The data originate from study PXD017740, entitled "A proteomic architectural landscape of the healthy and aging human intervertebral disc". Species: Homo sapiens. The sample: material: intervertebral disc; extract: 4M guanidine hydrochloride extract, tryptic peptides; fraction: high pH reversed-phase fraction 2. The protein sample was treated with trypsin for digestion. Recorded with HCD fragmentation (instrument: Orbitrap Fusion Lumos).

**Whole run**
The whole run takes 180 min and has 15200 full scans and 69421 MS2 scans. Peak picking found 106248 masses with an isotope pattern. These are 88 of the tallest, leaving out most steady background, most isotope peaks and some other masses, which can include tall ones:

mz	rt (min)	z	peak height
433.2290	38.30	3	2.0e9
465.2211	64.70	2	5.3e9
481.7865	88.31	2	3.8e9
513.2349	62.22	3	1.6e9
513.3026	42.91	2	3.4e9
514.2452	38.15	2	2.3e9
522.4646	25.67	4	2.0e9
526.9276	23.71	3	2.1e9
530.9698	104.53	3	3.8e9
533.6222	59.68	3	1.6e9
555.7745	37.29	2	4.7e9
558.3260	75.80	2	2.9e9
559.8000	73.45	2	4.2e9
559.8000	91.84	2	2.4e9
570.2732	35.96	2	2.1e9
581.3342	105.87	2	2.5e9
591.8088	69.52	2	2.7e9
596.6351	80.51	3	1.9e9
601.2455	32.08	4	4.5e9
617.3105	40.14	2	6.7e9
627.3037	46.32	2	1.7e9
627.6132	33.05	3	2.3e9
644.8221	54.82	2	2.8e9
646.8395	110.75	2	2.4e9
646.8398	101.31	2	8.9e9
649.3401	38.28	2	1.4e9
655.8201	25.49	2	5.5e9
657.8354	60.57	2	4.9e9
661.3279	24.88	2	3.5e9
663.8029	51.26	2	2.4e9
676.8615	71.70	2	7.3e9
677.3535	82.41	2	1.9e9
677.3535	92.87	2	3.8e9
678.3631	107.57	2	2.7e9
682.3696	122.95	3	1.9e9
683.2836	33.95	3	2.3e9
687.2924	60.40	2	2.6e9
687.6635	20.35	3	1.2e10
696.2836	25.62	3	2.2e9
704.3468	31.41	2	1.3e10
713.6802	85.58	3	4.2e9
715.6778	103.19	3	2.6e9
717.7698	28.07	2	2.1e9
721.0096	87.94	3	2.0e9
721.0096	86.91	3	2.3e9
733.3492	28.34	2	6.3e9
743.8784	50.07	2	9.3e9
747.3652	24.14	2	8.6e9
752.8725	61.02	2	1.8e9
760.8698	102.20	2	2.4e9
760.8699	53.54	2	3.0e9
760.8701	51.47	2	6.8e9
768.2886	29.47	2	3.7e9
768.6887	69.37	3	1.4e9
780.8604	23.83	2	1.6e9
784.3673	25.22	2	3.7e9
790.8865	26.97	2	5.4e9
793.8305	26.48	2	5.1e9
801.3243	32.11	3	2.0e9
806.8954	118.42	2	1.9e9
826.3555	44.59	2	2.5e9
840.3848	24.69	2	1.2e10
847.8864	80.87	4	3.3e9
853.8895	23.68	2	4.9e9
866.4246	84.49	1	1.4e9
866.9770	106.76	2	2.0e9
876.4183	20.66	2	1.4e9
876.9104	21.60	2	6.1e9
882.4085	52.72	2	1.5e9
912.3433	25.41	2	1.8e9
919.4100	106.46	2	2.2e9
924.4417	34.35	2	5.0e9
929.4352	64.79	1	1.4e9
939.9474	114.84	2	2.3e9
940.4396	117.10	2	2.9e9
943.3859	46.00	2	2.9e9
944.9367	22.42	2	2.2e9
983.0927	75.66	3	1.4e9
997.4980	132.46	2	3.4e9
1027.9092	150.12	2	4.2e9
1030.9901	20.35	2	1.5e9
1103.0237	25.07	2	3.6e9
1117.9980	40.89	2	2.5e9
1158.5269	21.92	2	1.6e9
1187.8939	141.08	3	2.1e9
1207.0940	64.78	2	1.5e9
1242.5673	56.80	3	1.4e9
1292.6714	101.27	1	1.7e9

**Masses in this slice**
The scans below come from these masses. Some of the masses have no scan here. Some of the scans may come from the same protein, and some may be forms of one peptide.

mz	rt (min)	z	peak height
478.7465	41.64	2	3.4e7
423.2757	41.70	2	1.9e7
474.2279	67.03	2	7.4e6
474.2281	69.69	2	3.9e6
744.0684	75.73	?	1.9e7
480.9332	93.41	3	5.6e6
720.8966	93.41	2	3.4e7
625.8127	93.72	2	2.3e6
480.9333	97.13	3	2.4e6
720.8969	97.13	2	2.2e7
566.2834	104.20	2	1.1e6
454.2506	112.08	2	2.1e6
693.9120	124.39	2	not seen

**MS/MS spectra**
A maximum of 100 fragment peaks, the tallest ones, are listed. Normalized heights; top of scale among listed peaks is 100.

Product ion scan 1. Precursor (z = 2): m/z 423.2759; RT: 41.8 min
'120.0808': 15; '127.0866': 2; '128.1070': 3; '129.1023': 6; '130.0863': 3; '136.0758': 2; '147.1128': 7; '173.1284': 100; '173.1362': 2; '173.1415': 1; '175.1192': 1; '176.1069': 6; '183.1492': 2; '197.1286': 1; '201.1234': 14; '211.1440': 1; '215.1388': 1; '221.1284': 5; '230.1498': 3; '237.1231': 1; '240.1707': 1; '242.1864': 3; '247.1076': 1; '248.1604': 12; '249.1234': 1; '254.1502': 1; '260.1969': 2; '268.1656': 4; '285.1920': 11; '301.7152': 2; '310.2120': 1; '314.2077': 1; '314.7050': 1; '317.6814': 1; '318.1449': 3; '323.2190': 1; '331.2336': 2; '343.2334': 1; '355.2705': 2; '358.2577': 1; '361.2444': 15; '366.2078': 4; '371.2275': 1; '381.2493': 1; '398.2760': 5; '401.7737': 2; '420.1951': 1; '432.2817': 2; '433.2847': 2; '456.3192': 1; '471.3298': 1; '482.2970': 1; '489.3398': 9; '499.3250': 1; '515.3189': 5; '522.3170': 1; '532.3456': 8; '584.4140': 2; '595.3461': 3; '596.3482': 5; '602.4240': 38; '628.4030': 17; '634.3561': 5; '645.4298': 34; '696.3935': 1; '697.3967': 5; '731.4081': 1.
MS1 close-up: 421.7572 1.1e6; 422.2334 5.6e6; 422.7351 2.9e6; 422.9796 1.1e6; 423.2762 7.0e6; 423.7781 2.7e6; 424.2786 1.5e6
Ranked matches: {"SILK(carb)ITK": "85%", "other": "15%"}
Protein: Cartilage intermediate layer protein 1 (CILP, O75339) (or a close relative)
Fragment annotation: a2 (173.1284), y5 (645.4298), y5-NH3 (628.4030), y3 (361.2444), b2 (201.1234), y2 (248.1604), internal-LK(carb) (285.1920), y4 (532.3456), y1 (147.1128), y1-H2O (129.1023), y4-NH3 (515.3189), internal-ILK(carb) (398.2760), y1-NH3 (130.0863), y2-H2O (230.1498), y3-H2O (343.2334), y5-NH3++ (314.7050), internal-IT (215.1388), internal-LK(carb)IT (499.3250), y5++ (323.2190), b3 (314.2077), internal-IT-H2O (197.1286)

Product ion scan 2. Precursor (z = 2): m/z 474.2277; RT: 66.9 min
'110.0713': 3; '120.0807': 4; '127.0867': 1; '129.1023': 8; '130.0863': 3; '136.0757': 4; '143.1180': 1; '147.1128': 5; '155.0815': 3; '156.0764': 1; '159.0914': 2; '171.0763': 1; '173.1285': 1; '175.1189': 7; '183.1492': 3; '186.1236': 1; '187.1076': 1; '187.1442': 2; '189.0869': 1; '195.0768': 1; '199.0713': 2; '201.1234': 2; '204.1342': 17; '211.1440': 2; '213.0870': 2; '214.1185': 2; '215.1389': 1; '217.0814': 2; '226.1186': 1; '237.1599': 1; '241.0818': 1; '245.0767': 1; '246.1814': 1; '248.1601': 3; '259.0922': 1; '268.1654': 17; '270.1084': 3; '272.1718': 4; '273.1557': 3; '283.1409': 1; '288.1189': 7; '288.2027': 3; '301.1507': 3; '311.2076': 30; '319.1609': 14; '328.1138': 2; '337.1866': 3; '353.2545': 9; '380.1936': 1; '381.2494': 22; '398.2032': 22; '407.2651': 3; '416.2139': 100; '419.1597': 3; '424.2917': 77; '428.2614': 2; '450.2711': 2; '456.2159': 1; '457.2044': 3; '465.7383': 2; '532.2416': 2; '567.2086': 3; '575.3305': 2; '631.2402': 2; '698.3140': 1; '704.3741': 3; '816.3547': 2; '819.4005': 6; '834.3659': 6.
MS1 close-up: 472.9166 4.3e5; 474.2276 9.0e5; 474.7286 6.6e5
Ranked matches: {"IPGLC(triox)PDGK": "90%"}
Protein: Cartilage intermediate layer protein 1 (CILP, O75339)
Fragment annotation: y4 (416.2139), b4 (381.2494), y4-H2O (398.2032), b3 (268.1654), y2 (204.1342), y3 (319.1609), a4 (353.2545), y1-H2O (129.1023), y8 (834.3659), y1 (147.1128), y3-H2O (301.1507), a2 (183.1492), y1-NH3 (130.0863), y5 (567.2086), internal-PG (155.0815), internal-PDG (270.1084), internal-PGLC(triox) (419.1597), b2 (211.1440), internal-PGLC(triox)PD (631.2402), internal-PD (213.0870), y8-H2O (816.3547), b5 (532.2416), y2-H2O (186.1236), internal-PG-CO (127.0867), y2-NH3 (187.1076)

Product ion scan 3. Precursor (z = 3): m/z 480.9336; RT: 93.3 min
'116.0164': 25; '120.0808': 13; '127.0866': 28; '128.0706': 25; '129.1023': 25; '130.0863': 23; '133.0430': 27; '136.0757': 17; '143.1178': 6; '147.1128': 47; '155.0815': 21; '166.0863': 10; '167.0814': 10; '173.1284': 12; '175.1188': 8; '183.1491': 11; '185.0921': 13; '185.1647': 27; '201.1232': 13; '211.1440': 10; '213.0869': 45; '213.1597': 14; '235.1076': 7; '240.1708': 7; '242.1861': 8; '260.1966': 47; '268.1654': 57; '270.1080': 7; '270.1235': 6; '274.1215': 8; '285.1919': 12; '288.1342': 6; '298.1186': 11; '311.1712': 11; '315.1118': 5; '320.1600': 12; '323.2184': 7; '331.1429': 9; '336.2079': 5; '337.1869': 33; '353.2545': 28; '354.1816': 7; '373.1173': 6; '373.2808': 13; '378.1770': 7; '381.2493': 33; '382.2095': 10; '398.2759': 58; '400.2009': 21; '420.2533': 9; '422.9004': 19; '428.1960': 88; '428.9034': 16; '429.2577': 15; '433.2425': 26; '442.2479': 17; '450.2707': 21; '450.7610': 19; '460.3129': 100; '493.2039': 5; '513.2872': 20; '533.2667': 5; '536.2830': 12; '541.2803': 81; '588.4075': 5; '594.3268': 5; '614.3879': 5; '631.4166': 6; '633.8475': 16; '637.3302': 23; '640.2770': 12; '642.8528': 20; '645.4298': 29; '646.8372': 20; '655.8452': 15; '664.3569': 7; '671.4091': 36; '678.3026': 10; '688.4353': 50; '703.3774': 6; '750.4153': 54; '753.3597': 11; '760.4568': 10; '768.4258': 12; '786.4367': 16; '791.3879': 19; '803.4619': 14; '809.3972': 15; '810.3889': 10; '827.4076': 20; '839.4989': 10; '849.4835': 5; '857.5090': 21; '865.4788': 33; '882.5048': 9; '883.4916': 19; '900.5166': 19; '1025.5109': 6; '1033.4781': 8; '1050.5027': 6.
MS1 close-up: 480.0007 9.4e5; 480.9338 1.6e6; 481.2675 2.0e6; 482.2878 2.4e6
Against scan 2, the neutral mass is about 493.34 Da heavier. The peaks in common include scan 2's b2, b3, b4 and y1.
Ranked matches: {"IPGLC(cam)PDGK(carb)SILK": "90%"}
Protein: Cartilage intermediate layer protein 1 (CILP, O75339)
Fragment annotation: y4 (460.3129), internal-PGLC(cam) (428.1960), b5 (541.2803), b3 (268.1654), y6 (688.4353), y1 (147.1128), y2 (260.1966), y6-NH3 (671.4091), b4 (381.2493), a4 (353.2545), imm C(cam) (133.0430), y1-H2O (129.1023), y1-NH3 (130.0863), a5 (513.2872), y8++ (450.7610), y8-NH3 (883.4916), y8 (900.5166), y8-NH3++ (442.2479), y7-NH3 (786.4367), y12-NH3++ (655.8452), y7 (803.4619), y3 (373.2808), internal-PGLC(cam)PD (640.2770), a2 (183.1491), b7 (753.3597), b2 (211.1440), b8 (810.3889), y8-H2O (882.5048), internal-GLC(cam) (331.1429), y2-H2O (242.1861), a3 (240.1708), y12++ (664.3569), internal-PDG (270.1080), b10-H2O (1050.5027), internal-C(cam)PD (373.1173), y5 (631.4166), y5-NH3 (614.3879), y6-NH3++ (336.2079)

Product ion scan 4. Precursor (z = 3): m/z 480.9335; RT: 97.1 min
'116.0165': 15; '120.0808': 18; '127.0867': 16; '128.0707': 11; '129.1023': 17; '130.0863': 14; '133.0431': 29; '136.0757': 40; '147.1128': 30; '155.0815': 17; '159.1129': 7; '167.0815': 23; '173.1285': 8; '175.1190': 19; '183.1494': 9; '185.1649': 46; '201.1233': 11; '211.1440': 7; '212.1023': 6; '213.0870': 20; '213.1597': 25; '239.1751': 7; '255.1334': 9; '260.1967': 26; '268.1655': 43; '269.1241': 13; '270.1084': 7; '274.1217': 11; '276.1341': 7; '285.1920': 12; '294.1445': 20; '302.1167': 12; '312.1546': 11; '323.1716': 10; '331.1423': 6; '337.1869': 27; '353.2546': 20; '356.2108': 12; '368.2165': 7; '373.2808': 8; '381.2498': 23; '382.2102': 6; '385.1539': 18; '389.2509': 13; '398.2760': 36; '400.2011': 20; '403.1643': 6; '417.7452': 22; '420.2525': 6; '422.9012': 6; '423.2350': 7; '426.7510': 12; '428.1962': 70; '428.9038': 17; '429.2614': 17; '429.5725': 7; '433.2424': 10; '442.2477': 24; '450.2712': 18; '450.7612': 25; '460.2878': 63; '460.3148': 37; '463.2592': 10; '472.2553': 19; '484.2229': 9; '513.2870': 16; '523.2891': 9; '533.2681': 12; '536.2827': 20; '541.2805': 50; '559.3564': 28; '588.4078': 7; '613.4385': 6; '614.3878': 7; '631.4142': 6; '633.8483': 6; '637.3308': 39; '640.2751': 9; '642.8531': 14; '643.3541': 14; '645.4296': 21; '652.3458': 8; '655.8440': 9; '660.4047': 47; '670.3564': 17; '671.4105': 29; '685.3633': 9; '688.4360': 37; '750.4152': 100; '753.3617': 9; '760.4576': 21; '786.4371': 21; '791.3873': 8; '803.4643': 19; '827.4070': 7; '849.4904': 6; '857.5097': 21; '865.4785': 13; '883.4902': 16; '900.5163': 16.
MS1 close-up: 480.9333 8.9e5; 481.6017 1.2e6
The same precursor as scan 3, but 4 min later. The peaks in common include scan 3's y2, y3, y4, y5, y6, y7, y8 and y8++.
Ranked matches: {"IPGLC(cam)PDGK(carb)SILK": "90%"}
Protein: Cartilage intermediate layer protein 1 (CILP, O75339)
Fragment annotation: internal-PGLC(cam) (428.1962), b5 (541.2805), b3 (268.1655), y4 (460.3148), y6 (688.4360), y1 (147.1128), y6-NH3 (671.4105), imm C(cam) (133.0431), y2 (260.1967), y8++ (450.7612), y8-NH3++ (442.2477), b4 (381.2498), y7-NH3 (786.4371), a4 (353.2546), y7 (803.4643), y1-H2O (129.1023), y8 (900.5163), y8-NH3 (883.4902), a5 (513.2870), y1-NH3 (130.0863), internal-PGLC(cam)PD (640.2751), y12-NH3++ (655.8440), a2 (183.1494), b7 (753.3617), y3 (373.2808), internal-PDG (270.1084), y5-NH3 (614.3878), b2 (211.1440), y5 (631.4142), internal-GLC(cam) (331.1423)

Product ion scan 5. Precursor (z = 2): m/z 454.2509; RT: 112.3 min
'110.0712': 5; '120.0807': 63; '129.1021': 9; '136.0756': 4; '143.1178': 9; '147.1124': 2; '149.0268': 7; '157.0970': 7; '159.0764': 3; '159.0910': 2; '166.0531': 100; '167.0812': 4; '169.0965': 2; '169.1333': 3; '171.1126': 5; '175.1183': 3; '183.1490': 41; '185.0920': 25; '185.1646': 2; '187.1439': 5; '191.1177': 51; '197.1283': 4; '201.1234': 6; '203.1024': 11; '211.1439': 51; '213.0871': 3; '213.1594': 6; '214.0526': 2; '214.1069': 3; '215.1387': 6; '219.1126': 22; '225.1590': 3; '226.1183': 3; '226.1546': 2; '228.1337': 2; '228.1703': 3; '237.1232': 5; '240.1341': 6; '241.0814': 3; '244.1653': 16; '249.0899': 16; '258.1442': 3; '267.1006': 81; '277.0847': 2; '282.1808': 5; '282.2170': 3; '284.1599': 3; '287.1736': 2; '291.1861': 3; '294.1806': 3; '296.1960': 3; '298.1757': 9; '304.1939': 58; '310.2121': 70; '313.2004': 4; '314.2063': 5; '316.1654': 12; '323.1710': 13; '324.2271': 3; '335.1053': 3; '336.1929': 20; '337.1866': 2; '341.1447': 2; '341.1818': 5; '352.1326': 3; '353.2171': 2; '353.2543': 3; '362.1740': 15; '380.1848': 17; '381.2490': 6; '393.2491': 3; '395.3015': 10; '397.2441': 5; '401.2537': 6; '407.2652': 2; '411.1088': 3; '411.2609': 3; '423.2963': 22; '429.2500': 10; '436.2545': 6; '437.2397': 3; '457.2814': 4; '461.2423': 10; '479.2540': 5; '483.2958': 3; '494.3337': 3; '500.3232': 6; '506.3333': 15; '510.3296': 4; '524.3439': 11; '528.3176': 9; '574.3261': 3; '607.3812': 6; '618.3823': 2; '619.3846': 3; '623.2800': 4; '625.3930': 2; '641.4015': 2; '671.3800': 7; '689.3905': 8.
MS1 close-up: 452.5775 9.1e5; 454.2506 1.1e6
Ranked matches: {"FAPIVLTM(ox)": "99%"}
Protein: Cartilage intermediate layer protein 1 (CILP, O75339)
Fragment annotation: y1 (166.0531), y2 (267.1006), internal-PIV (310.2121), imm F (120.0807), a2 (191.1177), internal-PI (211.1439), internal-PI-CO (183.1490), b2 (219.1126), internal-PIVL (423.2963), y3 (380.1848), y2-H2O (249.0899), y3-H2O (362.1740), b3 (316.1654), y2-CH4SO (203.1024), internal-PIVLT (524.3439), y4-H2O (461.2423), b4 (429.2500), b5 (528.3176), y6 (689.3905), y6-H2O (671.3800), a4 (401.2537), internal-IV (213.1594), internal-APIV (381.2490), internal-LT (215.1387), a5 (500.3232), y4 (479.2540), internal-LT-CO (187.1439), internal-API (282.1808), internal-VLT (314.2063), internal-LT-H2O (197.1283), y5-H2O (574.3261), internal-VLT-H2O (296.1960), b6 (641.4015), internal-IV-CO (185.1646), internal-AP (169.0965), y6-CH4SO (625.3930)

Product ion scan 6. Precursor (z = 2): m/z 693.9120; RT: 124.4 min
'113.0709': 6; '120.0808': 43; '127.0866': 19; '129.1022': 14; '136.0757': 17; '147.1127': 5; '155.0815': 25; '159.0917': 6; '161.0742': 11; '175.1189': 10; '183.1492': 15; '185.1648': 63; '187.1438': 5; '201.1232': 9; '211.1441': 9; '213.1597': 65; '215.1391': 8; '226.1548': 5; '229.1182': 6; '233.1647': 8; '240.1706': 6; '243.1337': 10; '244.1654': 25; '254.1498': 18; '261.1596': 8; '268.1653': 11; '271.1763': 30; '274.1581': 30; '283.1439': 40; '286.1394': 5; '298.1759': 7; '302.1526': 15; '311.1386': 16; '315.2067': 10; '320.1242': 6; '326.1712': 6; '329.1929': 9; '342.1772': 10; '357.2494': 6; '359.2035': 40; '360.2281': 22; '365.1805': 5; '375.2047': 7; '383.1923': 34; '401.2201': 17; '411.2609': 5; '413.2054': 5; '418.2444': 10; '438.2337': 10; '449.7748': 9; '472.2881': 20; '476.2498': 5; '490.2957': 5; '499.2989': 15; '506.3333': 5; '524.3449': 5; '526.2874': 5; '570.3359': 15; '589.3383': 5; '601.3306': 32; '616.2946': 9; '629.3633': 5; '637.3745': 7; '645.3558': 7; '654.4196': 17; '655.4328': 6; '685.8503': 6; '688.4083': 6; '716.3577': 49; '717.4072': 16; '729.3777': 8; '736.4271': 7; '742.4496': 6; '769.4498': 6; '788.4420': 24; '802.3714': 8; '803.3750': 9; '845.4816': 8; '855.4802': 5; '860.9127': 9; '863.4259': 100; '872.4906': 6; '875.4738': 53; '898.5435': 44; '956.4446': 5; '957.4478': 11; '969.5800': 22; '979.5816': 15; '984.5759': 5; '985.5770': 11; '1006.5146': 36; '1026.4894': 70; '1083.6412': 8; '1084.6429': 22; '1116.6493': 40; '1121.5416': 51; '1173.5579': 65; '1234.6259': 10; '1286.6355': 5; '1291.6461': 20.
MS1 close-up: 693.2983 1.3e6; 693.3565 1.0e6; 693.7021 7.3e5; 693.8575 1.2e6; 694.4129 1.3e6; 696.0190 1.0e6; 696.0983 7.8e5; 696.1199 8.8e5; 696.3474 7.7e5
Ranked matches: {"VK(carb)FAPIVLTMPK": "90%"}
Protein: Cartilage intermediate layer protein 1 (CILP, O75339)
Fragment annotation: y8 (898.5435), imm F (120.0808), y10 (1116.6493), b2 (271.1763), y2 (244.1654), y9 (969.5800), b2-NH3 (254.1498), b3-NH3 (401.2201), y1-H2O (129.1022), b3 (418.2444), y8++ (449.7748), y3 (375.2047), y6 (688.4083), y4 (476.2498), y2-H2O (226.1548), y5 (589.3383), y1 (147.1127)

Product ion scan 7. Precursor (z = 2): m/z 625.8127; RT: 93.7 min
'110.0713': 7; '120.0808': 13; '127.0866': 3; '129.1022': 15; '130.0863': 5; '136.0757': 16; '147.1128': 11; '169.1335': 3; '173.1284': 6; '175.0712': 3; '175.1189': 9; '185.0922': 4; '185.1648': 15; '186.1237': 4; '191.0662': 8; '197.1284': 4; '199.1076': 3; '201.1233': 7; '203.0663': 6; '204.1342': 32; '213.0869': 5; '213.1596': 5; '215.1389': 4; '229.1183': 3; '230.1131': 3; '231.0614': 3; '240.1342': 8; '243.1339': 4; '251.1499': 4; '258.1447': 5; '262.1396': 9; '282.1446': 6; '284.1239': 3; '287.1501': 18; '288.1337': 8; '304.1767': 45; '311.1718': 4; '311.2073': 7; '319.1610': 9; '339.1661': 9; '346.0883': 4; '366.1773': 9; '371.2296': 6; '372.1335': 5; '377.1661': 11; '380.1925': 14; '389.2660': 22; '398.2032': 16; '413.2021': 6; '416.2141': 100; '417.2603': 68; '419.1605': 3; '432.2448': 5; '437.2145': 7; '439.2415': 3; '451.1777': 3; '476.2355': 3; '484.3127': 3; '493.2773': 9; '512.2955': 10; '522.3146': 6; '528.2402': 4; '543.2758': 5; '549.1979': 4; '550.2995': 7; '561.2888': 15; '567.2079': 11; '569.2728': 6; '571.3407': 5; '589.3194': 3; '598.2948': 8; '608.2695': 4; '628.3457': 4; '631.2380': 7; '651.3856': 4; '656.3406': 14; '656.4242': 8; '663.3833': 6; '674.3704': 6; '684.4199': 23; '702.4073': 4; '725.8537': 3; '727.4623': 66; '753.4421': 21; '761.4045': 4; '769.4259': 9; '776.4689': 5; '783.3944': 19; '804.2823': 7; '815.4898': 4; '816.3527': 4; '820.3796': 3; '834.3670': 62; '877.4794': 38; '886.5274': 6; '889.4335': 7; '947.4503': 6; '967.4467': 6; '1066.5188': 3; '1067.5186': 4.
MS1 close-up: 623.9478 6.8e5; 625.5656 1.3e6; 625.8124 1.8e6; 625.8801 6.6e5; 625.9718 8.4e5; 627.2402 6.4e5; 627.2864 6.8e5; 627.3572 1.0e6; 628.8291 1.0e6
Against scan 2, the neutral mass is about 303.17 Da heavier. The peaks in common include scan 2's y1, y2, y3, y4, y5 and y8. Moved by the same mass: that scan's b3 to 571.3407 (b5 here), b4 to 684.4199 (b6 here).
Ranked matches: {"FRIPGLC(triox)PDGK": "90%"}
Protein: Cartilage intermediate layer protein 1 (CILP, O75339)
Fragment annotation: y4 (416.2141), b3 (417.2603), y8 (834.3670), b2 (304.1767), y2 (204.1342), b6 (684.4199), a3 (389.2660), b2-NH3 (287.1501), y4-H2O (398.2032), y1-H2O (129.1022), imm F (120.0808), y5 (567.2079), y1 (147.1128), y3 (319.1610), a6 (656.4242), internal-PGLC(triox)PD (631.2380), y9 (947.4503), b5 (571.3407), internal-PD (213.0869), y1-NH3 (130.0863), y10-H2O++ (543.2758), y5-H2O (549.1979), y2-H2O (186.1237), y8-H2O (816.3527), internal-PD-CO (185.0922), internal-PGLC(triox) (419.1605)

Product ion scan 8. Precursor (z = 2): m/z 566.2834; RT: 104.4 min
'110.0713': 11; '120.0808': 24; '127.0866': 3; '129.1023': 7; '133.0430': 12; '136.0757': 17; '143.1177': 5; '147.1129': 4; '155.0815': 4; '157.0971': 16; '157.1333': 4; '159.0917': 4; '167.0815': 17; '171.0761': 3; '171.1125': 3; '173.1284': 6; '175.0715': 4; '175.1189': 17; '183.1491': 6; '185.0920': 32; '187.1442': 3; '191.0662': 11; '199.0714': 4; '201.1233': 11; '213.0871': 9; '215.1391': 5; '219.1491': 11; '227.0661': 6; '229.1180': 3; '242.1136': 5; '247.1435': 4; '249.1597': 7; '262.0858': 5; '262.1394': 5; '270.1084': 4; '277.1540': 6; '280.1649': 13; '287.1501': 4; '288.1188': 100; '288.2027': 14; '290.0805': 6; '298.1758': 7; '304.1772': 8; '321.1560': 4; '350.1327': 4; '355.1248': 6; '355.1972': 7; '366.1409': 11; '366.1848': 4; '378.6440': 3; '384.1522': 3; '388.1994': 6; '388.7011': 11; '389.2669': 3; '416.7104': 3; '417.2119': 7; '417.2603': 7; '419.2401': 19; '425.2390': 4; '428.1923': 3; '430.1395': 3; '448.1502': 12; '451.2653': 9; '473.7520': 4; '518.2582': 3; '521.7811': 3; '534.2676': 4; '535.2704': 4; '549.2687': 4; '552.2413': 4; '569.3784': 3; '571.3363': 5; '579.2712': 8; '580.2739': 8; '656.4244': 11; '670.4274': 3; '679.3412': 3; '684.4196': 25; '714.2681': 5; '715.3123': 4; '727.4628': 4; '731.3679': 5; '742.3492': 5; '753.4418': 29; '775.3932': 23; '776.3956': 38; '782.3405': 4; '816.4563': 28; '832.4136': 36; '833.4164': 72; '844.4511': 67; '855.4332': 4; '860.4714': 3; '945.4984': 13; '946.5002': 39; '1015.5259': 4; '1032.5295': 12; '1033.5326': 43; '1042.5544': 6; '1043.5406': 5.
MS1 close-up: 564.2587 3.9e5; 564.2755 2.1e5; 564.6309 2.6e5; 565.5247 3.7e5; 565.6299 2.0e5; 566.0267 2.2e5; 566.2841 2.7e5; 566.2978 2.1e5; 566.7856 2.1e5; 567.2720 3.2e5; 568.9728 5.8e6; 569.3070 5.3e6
Compared with scan 7, this peptide measures about 119.06 Da lighter. Recurring here: that scan's b2, b3, b5 and b6. Shifted by that mass: scan 7's y5 to 448.1502 (y4 here), y8 to 715.3123 (y7 here).
Ranked matches: {"FRIPGLC(cam)PDG": "99%"}
Protein: Cartilage intermediate layer protein 1 (CILP, O75339)
Fragment annotation: y3 (288.1188), b7 (844.4511), a7 (816.4563), b6 (684.4196), imm F (120.0808), imm C(cam) (133.0430), y4 (448.1502), a6 (656.4244), y2 (191.0662), b2 (304.1772), b3 (417.2603), b5 (571.3363), y7 (715.3123), y3-H2O (270.1084), b2-NH3 (287.1501), a3 (389.2669), y4-H2O (430.1395)

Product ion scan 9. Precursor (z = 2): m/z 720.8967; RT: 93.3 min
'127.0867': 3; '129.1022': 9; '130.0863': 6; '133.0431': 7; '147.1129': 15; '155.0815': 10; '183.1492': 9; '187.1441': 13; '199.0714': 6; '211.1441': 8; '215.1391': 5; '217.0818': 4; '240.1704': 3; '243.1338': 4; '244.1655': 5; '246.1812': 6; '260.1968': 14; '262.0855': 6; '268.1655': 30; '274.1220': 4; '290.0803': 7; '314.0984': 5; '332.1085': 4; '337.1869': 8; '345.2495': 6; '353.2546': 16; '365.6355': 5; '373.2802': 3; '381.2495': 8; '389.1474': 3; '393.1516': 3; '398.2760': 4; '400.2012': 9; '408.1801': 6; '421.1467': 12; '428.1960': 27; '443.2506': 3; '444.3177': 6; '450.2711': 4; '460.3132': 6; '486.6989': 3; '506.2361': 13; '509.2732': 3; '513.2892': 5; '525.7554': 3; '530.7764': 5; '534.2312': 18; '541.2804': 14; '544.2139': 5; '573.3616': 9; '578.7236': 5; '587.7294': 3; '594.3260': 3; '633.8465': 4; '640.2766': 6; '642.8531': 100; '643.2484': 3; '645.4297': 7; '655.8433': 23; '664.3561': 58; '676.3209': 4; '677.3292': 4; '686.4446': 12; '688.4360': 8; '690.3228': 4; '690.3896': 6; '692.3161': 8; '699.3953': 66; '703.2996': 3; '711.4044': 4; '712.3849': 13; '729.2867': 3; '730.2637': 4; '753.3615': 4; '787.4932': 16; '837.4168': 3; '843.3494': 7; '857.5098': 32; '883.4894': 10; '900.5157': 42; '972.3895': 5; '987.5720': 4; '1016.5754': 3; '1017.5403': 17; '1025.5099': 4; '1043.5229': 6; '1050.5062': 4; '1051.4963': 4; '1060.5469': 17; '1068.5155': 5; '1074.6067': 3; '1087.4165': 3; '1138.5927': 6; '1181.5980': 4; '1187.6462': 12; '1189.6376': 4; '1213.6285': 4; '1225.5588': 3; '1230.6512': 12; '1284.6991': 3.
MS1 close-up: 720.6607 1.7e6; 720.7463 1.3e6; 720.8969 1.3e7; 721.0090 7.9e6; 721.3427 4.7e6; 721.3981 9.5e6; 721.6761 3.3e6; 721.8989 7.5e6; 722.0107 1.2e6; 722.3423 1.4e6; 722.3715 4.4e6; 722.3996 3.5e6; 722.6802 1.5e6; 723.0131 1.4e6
The same neutral mass as scan 3, in a different charge state and at about the same time. Recurring here: that scan's b7, y1, y2, y3, y4, y6, y8 and y12++.
Ranked matches: {"IPGLC(cam)PDGK(carb)SILK": "70%", "other": "30%"}
Protein: Cartilage intermediate layer protein 1 (CILP, O75339), if the peptide is right
Fragment annotation: y12++ (664.3561), y8 (900.5157), b3 (268.1655), internal-PGLC(cam) (428.1960), y12-NH3++ (655.8433), y9 (1060.5469), a4 (353.2546), y1 (147.1129), y2 (260.1968), b5 (541.2804), prec-NH3++ (712.3849), y11 (1230.6512), y8-NH3 (883.4894), a2 (183.1492), y1-H2O (129.1022), y6 (688.4360), b4 (381.2495), b2 (211.1441), imm C(cam) (133.0431), y1-NH3 (130.0863), y4 (460.3132), internal-PGLC(cam)PD (640.2766), y9-NH3 (1043.5229), y9++ (530.7764), b10 (1068.5155), a5 (513.2892), b7 (753.3615), y11-NH3 (1213.6285), b11 (1181.5980), b10-NH3 (1051.4963), b10-H2O (1050.5062), a3 (240.1704), b10-H2O++ (525.7554), y3 (373.2802)

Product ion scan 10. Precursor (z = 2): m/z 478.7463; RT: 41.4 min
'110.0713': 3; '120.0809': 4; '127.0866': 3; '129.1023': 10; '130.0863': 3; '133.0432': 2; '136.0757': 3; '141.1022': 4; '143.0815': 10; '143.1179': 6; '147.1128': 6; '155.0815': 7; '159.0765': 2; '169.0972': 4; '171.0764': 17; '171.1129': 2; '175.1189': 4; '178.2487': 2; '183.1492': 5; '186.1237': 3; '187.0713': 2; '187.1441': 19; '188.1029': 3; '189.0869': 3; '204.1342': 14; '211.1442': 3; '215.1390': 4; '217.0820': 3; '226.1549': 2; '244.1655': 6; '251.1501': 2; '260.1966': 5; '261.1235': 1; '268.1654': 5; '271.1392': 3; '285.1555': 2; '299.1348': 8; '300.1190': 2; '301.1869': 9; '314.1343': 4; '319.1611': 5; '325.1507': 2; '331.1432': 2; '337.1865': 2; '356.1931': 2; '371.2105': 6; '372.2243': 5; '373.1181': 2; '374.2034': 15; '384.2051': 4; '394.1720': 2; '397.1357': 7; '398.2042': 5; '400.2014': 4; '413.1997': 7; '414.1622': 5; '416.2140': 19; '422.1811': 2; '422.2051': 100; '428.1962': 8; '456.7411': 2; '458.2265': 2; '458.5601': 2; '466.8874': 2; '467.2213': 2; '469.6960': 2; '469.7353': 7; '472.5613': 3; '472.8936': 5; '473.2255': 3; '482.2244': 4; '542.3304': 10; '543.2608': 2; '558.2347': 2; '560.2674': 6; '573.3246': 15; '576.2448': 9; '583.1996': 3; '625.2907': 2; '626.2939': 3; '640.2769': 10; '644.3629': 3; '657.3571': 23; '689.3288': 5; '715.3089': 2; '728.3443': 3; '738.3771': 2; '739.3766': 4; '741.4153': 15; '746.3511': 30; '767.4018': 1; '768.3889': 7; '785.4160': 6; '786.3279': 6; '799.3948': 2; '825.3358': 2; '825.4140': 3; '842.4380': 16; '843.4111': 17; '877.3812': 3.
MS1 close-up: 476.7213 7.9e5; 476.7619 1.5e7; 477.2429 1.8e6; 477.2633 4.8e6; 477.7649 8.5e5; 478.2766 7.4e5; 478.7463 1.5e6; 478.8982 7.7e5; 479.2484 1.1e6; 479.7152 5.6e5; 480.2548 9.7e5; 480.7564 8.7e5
Compared with scan 2, the neutral mass is about 9.04 Da heavier. Shared peaks include that scan's b2, b3, y1, y2, y3 and y4. Shifted by that mass: that scan's y5 to 576.2448, y8 to 843.4111.
Ranked matches: {"IPGLC(cam)PDGK": "99%"}
Protein: Cartilage intermediate layer protein 1 (CILP, O75339)
Fragment annotation: y8++ (422.2051), y7 (746.3511), y4 (416.2140), y8 (843.4111), y2 (204.1342), y1-H2O (129.1023), internal-PGLC(cam)PD (640.2769), y5 (576.2448), internal-PGLC(cam) (428.1962), y8-H2O++ (413.1997), y1 (147.1128), y3 (319.1611), a2 (183.1492), y6 (689.3288), b3 (268.1654), y4-H2O (398.2042), b2 (211.1442), y1-NH3 (130.0863), y7-H2O (728.3443), y2-H2O (186.1237), y5-H2O (558.2347), imm C(cam) (133.0432), internal-C(cam)PD (373.1181), internal-GLC(cam) (331.1432)

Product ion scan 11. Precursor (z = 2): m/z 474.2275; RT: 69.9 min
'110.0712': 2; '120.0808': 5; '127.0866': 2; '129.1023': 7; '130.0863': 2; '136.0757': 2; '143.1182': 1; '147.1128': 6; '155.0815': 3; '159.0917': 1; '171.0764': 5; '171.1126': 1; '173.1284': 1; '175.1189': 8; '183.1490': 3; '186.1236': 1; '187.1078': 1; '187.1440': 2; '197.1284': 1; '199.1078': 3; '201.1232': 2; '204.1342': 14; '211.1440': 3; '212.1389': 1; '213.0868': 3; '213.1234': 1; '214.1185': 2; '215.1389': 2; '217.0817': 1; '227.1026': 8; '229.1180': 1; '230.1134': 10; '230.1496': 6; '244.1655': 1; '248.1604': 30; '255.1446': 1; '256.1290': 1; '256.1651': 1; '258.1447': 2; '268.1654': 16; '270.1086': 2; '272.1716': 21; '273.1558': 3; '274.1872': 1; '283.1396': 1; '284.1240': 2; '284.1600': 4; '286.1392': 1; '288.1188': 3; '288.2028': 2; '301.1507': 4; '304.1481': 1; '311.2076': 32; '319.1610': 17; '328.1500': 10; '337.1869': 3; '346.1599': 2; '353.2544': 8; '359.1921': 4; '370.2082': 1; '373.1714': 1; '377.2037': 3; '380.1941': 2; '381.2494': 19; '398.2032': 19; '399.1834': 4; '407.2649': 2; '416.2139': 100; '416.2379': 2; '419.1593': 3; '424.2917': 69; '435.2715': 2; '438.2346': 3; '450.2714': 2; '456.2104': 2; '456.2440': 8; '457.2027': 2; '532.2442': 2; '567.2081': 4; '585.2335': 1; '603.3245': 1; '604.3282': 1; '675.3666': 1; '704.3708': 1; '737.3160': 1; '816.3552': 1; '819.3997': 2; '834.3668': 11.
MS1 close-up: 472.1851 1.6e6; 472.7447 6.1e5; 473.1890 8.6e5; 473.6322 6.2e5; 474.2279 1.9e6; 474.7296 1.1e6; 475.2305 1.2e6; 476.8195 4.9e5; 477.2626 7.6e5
Same precursor as scan 2, but 3 min later. Recurring here: scan 2's b4, b5, y1, y2, y3, y4, y5 and y8.
Ranked matches: {"IPGLC(triox)PDGK": "90%"}
Protein: Cartilage intermediate layer protein 1 (CILP, O75339)
Fragment annotation: y4 (416.2139), y4-H2O (398.2032), b4 (381.2494), y3 (319.1610), b3 (268.1654), y2 (204.1342), y8 (834.3668), a4 (353.2544), y1-H2O (129.1023), y1 (147.1128), y3-H2O (301.1507), y4-NH3 (399.1834), y5 (567.2081), a2 (183.1490), internal-PD (213.0868), internal-PGLC(triox) (419.1593), internal-PG (155.0815), b2 (211.1440), y1-NH3 (130.0863), internal-PDG (270.1086), b5 (532.2442), internal-PG-CO (127.0866), y8-H2O (816.3552), internal-GL-CO (143.1182), y2-NH3 (187.1078), y7 (737.3160), y2-H2O (186.1236), internal-GL (171.1126)

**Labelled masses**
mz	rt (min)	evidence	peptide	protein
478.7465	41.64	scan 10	IPGLC(cam)PDGK	CILP
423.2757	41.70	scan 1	SILK(carb)ITK	CILP (or a close relative)
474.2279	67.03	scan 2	IPGLC(triox)PDGK	CILP
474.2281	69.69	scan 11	IPGLC(triox)PDGK	CILP
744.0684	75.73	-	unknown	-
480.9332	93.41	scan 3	IPGLC(cam)PDGK(carb)SILK	CILP
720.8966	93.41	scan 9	IPGLC(cam)PDGK(carb)SILK (uncertain)	CILP, if the peptide is right
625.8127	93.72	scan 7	FRIPGLC(triox)PDGK	CILP
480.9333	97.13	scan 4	IPGLC(cam)PDGK(carb)SILK	CILP
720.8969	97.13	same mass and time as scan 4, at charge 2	IPGLC(cam)PDGK(carb)SILK	CILP
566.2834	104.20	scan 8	FRIPGLC(cam)PDG	CILP
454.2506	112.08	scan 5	FAPIVLTM(ox)	CILP
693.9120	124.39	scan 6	VK(carb)FAPIVLTMPK	CILP

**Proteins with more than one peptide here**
- Scans 1, 2, 3, 4, 5, 6, 7, 8, 10 and 11: 7 peptides of Cartilage intermediate layer protein 1 (CILP, O75339). These scans cover residues 262-291 of its 1184 residues. 1 of the peptides could also come from a close relative. Scan 9 may belong here too.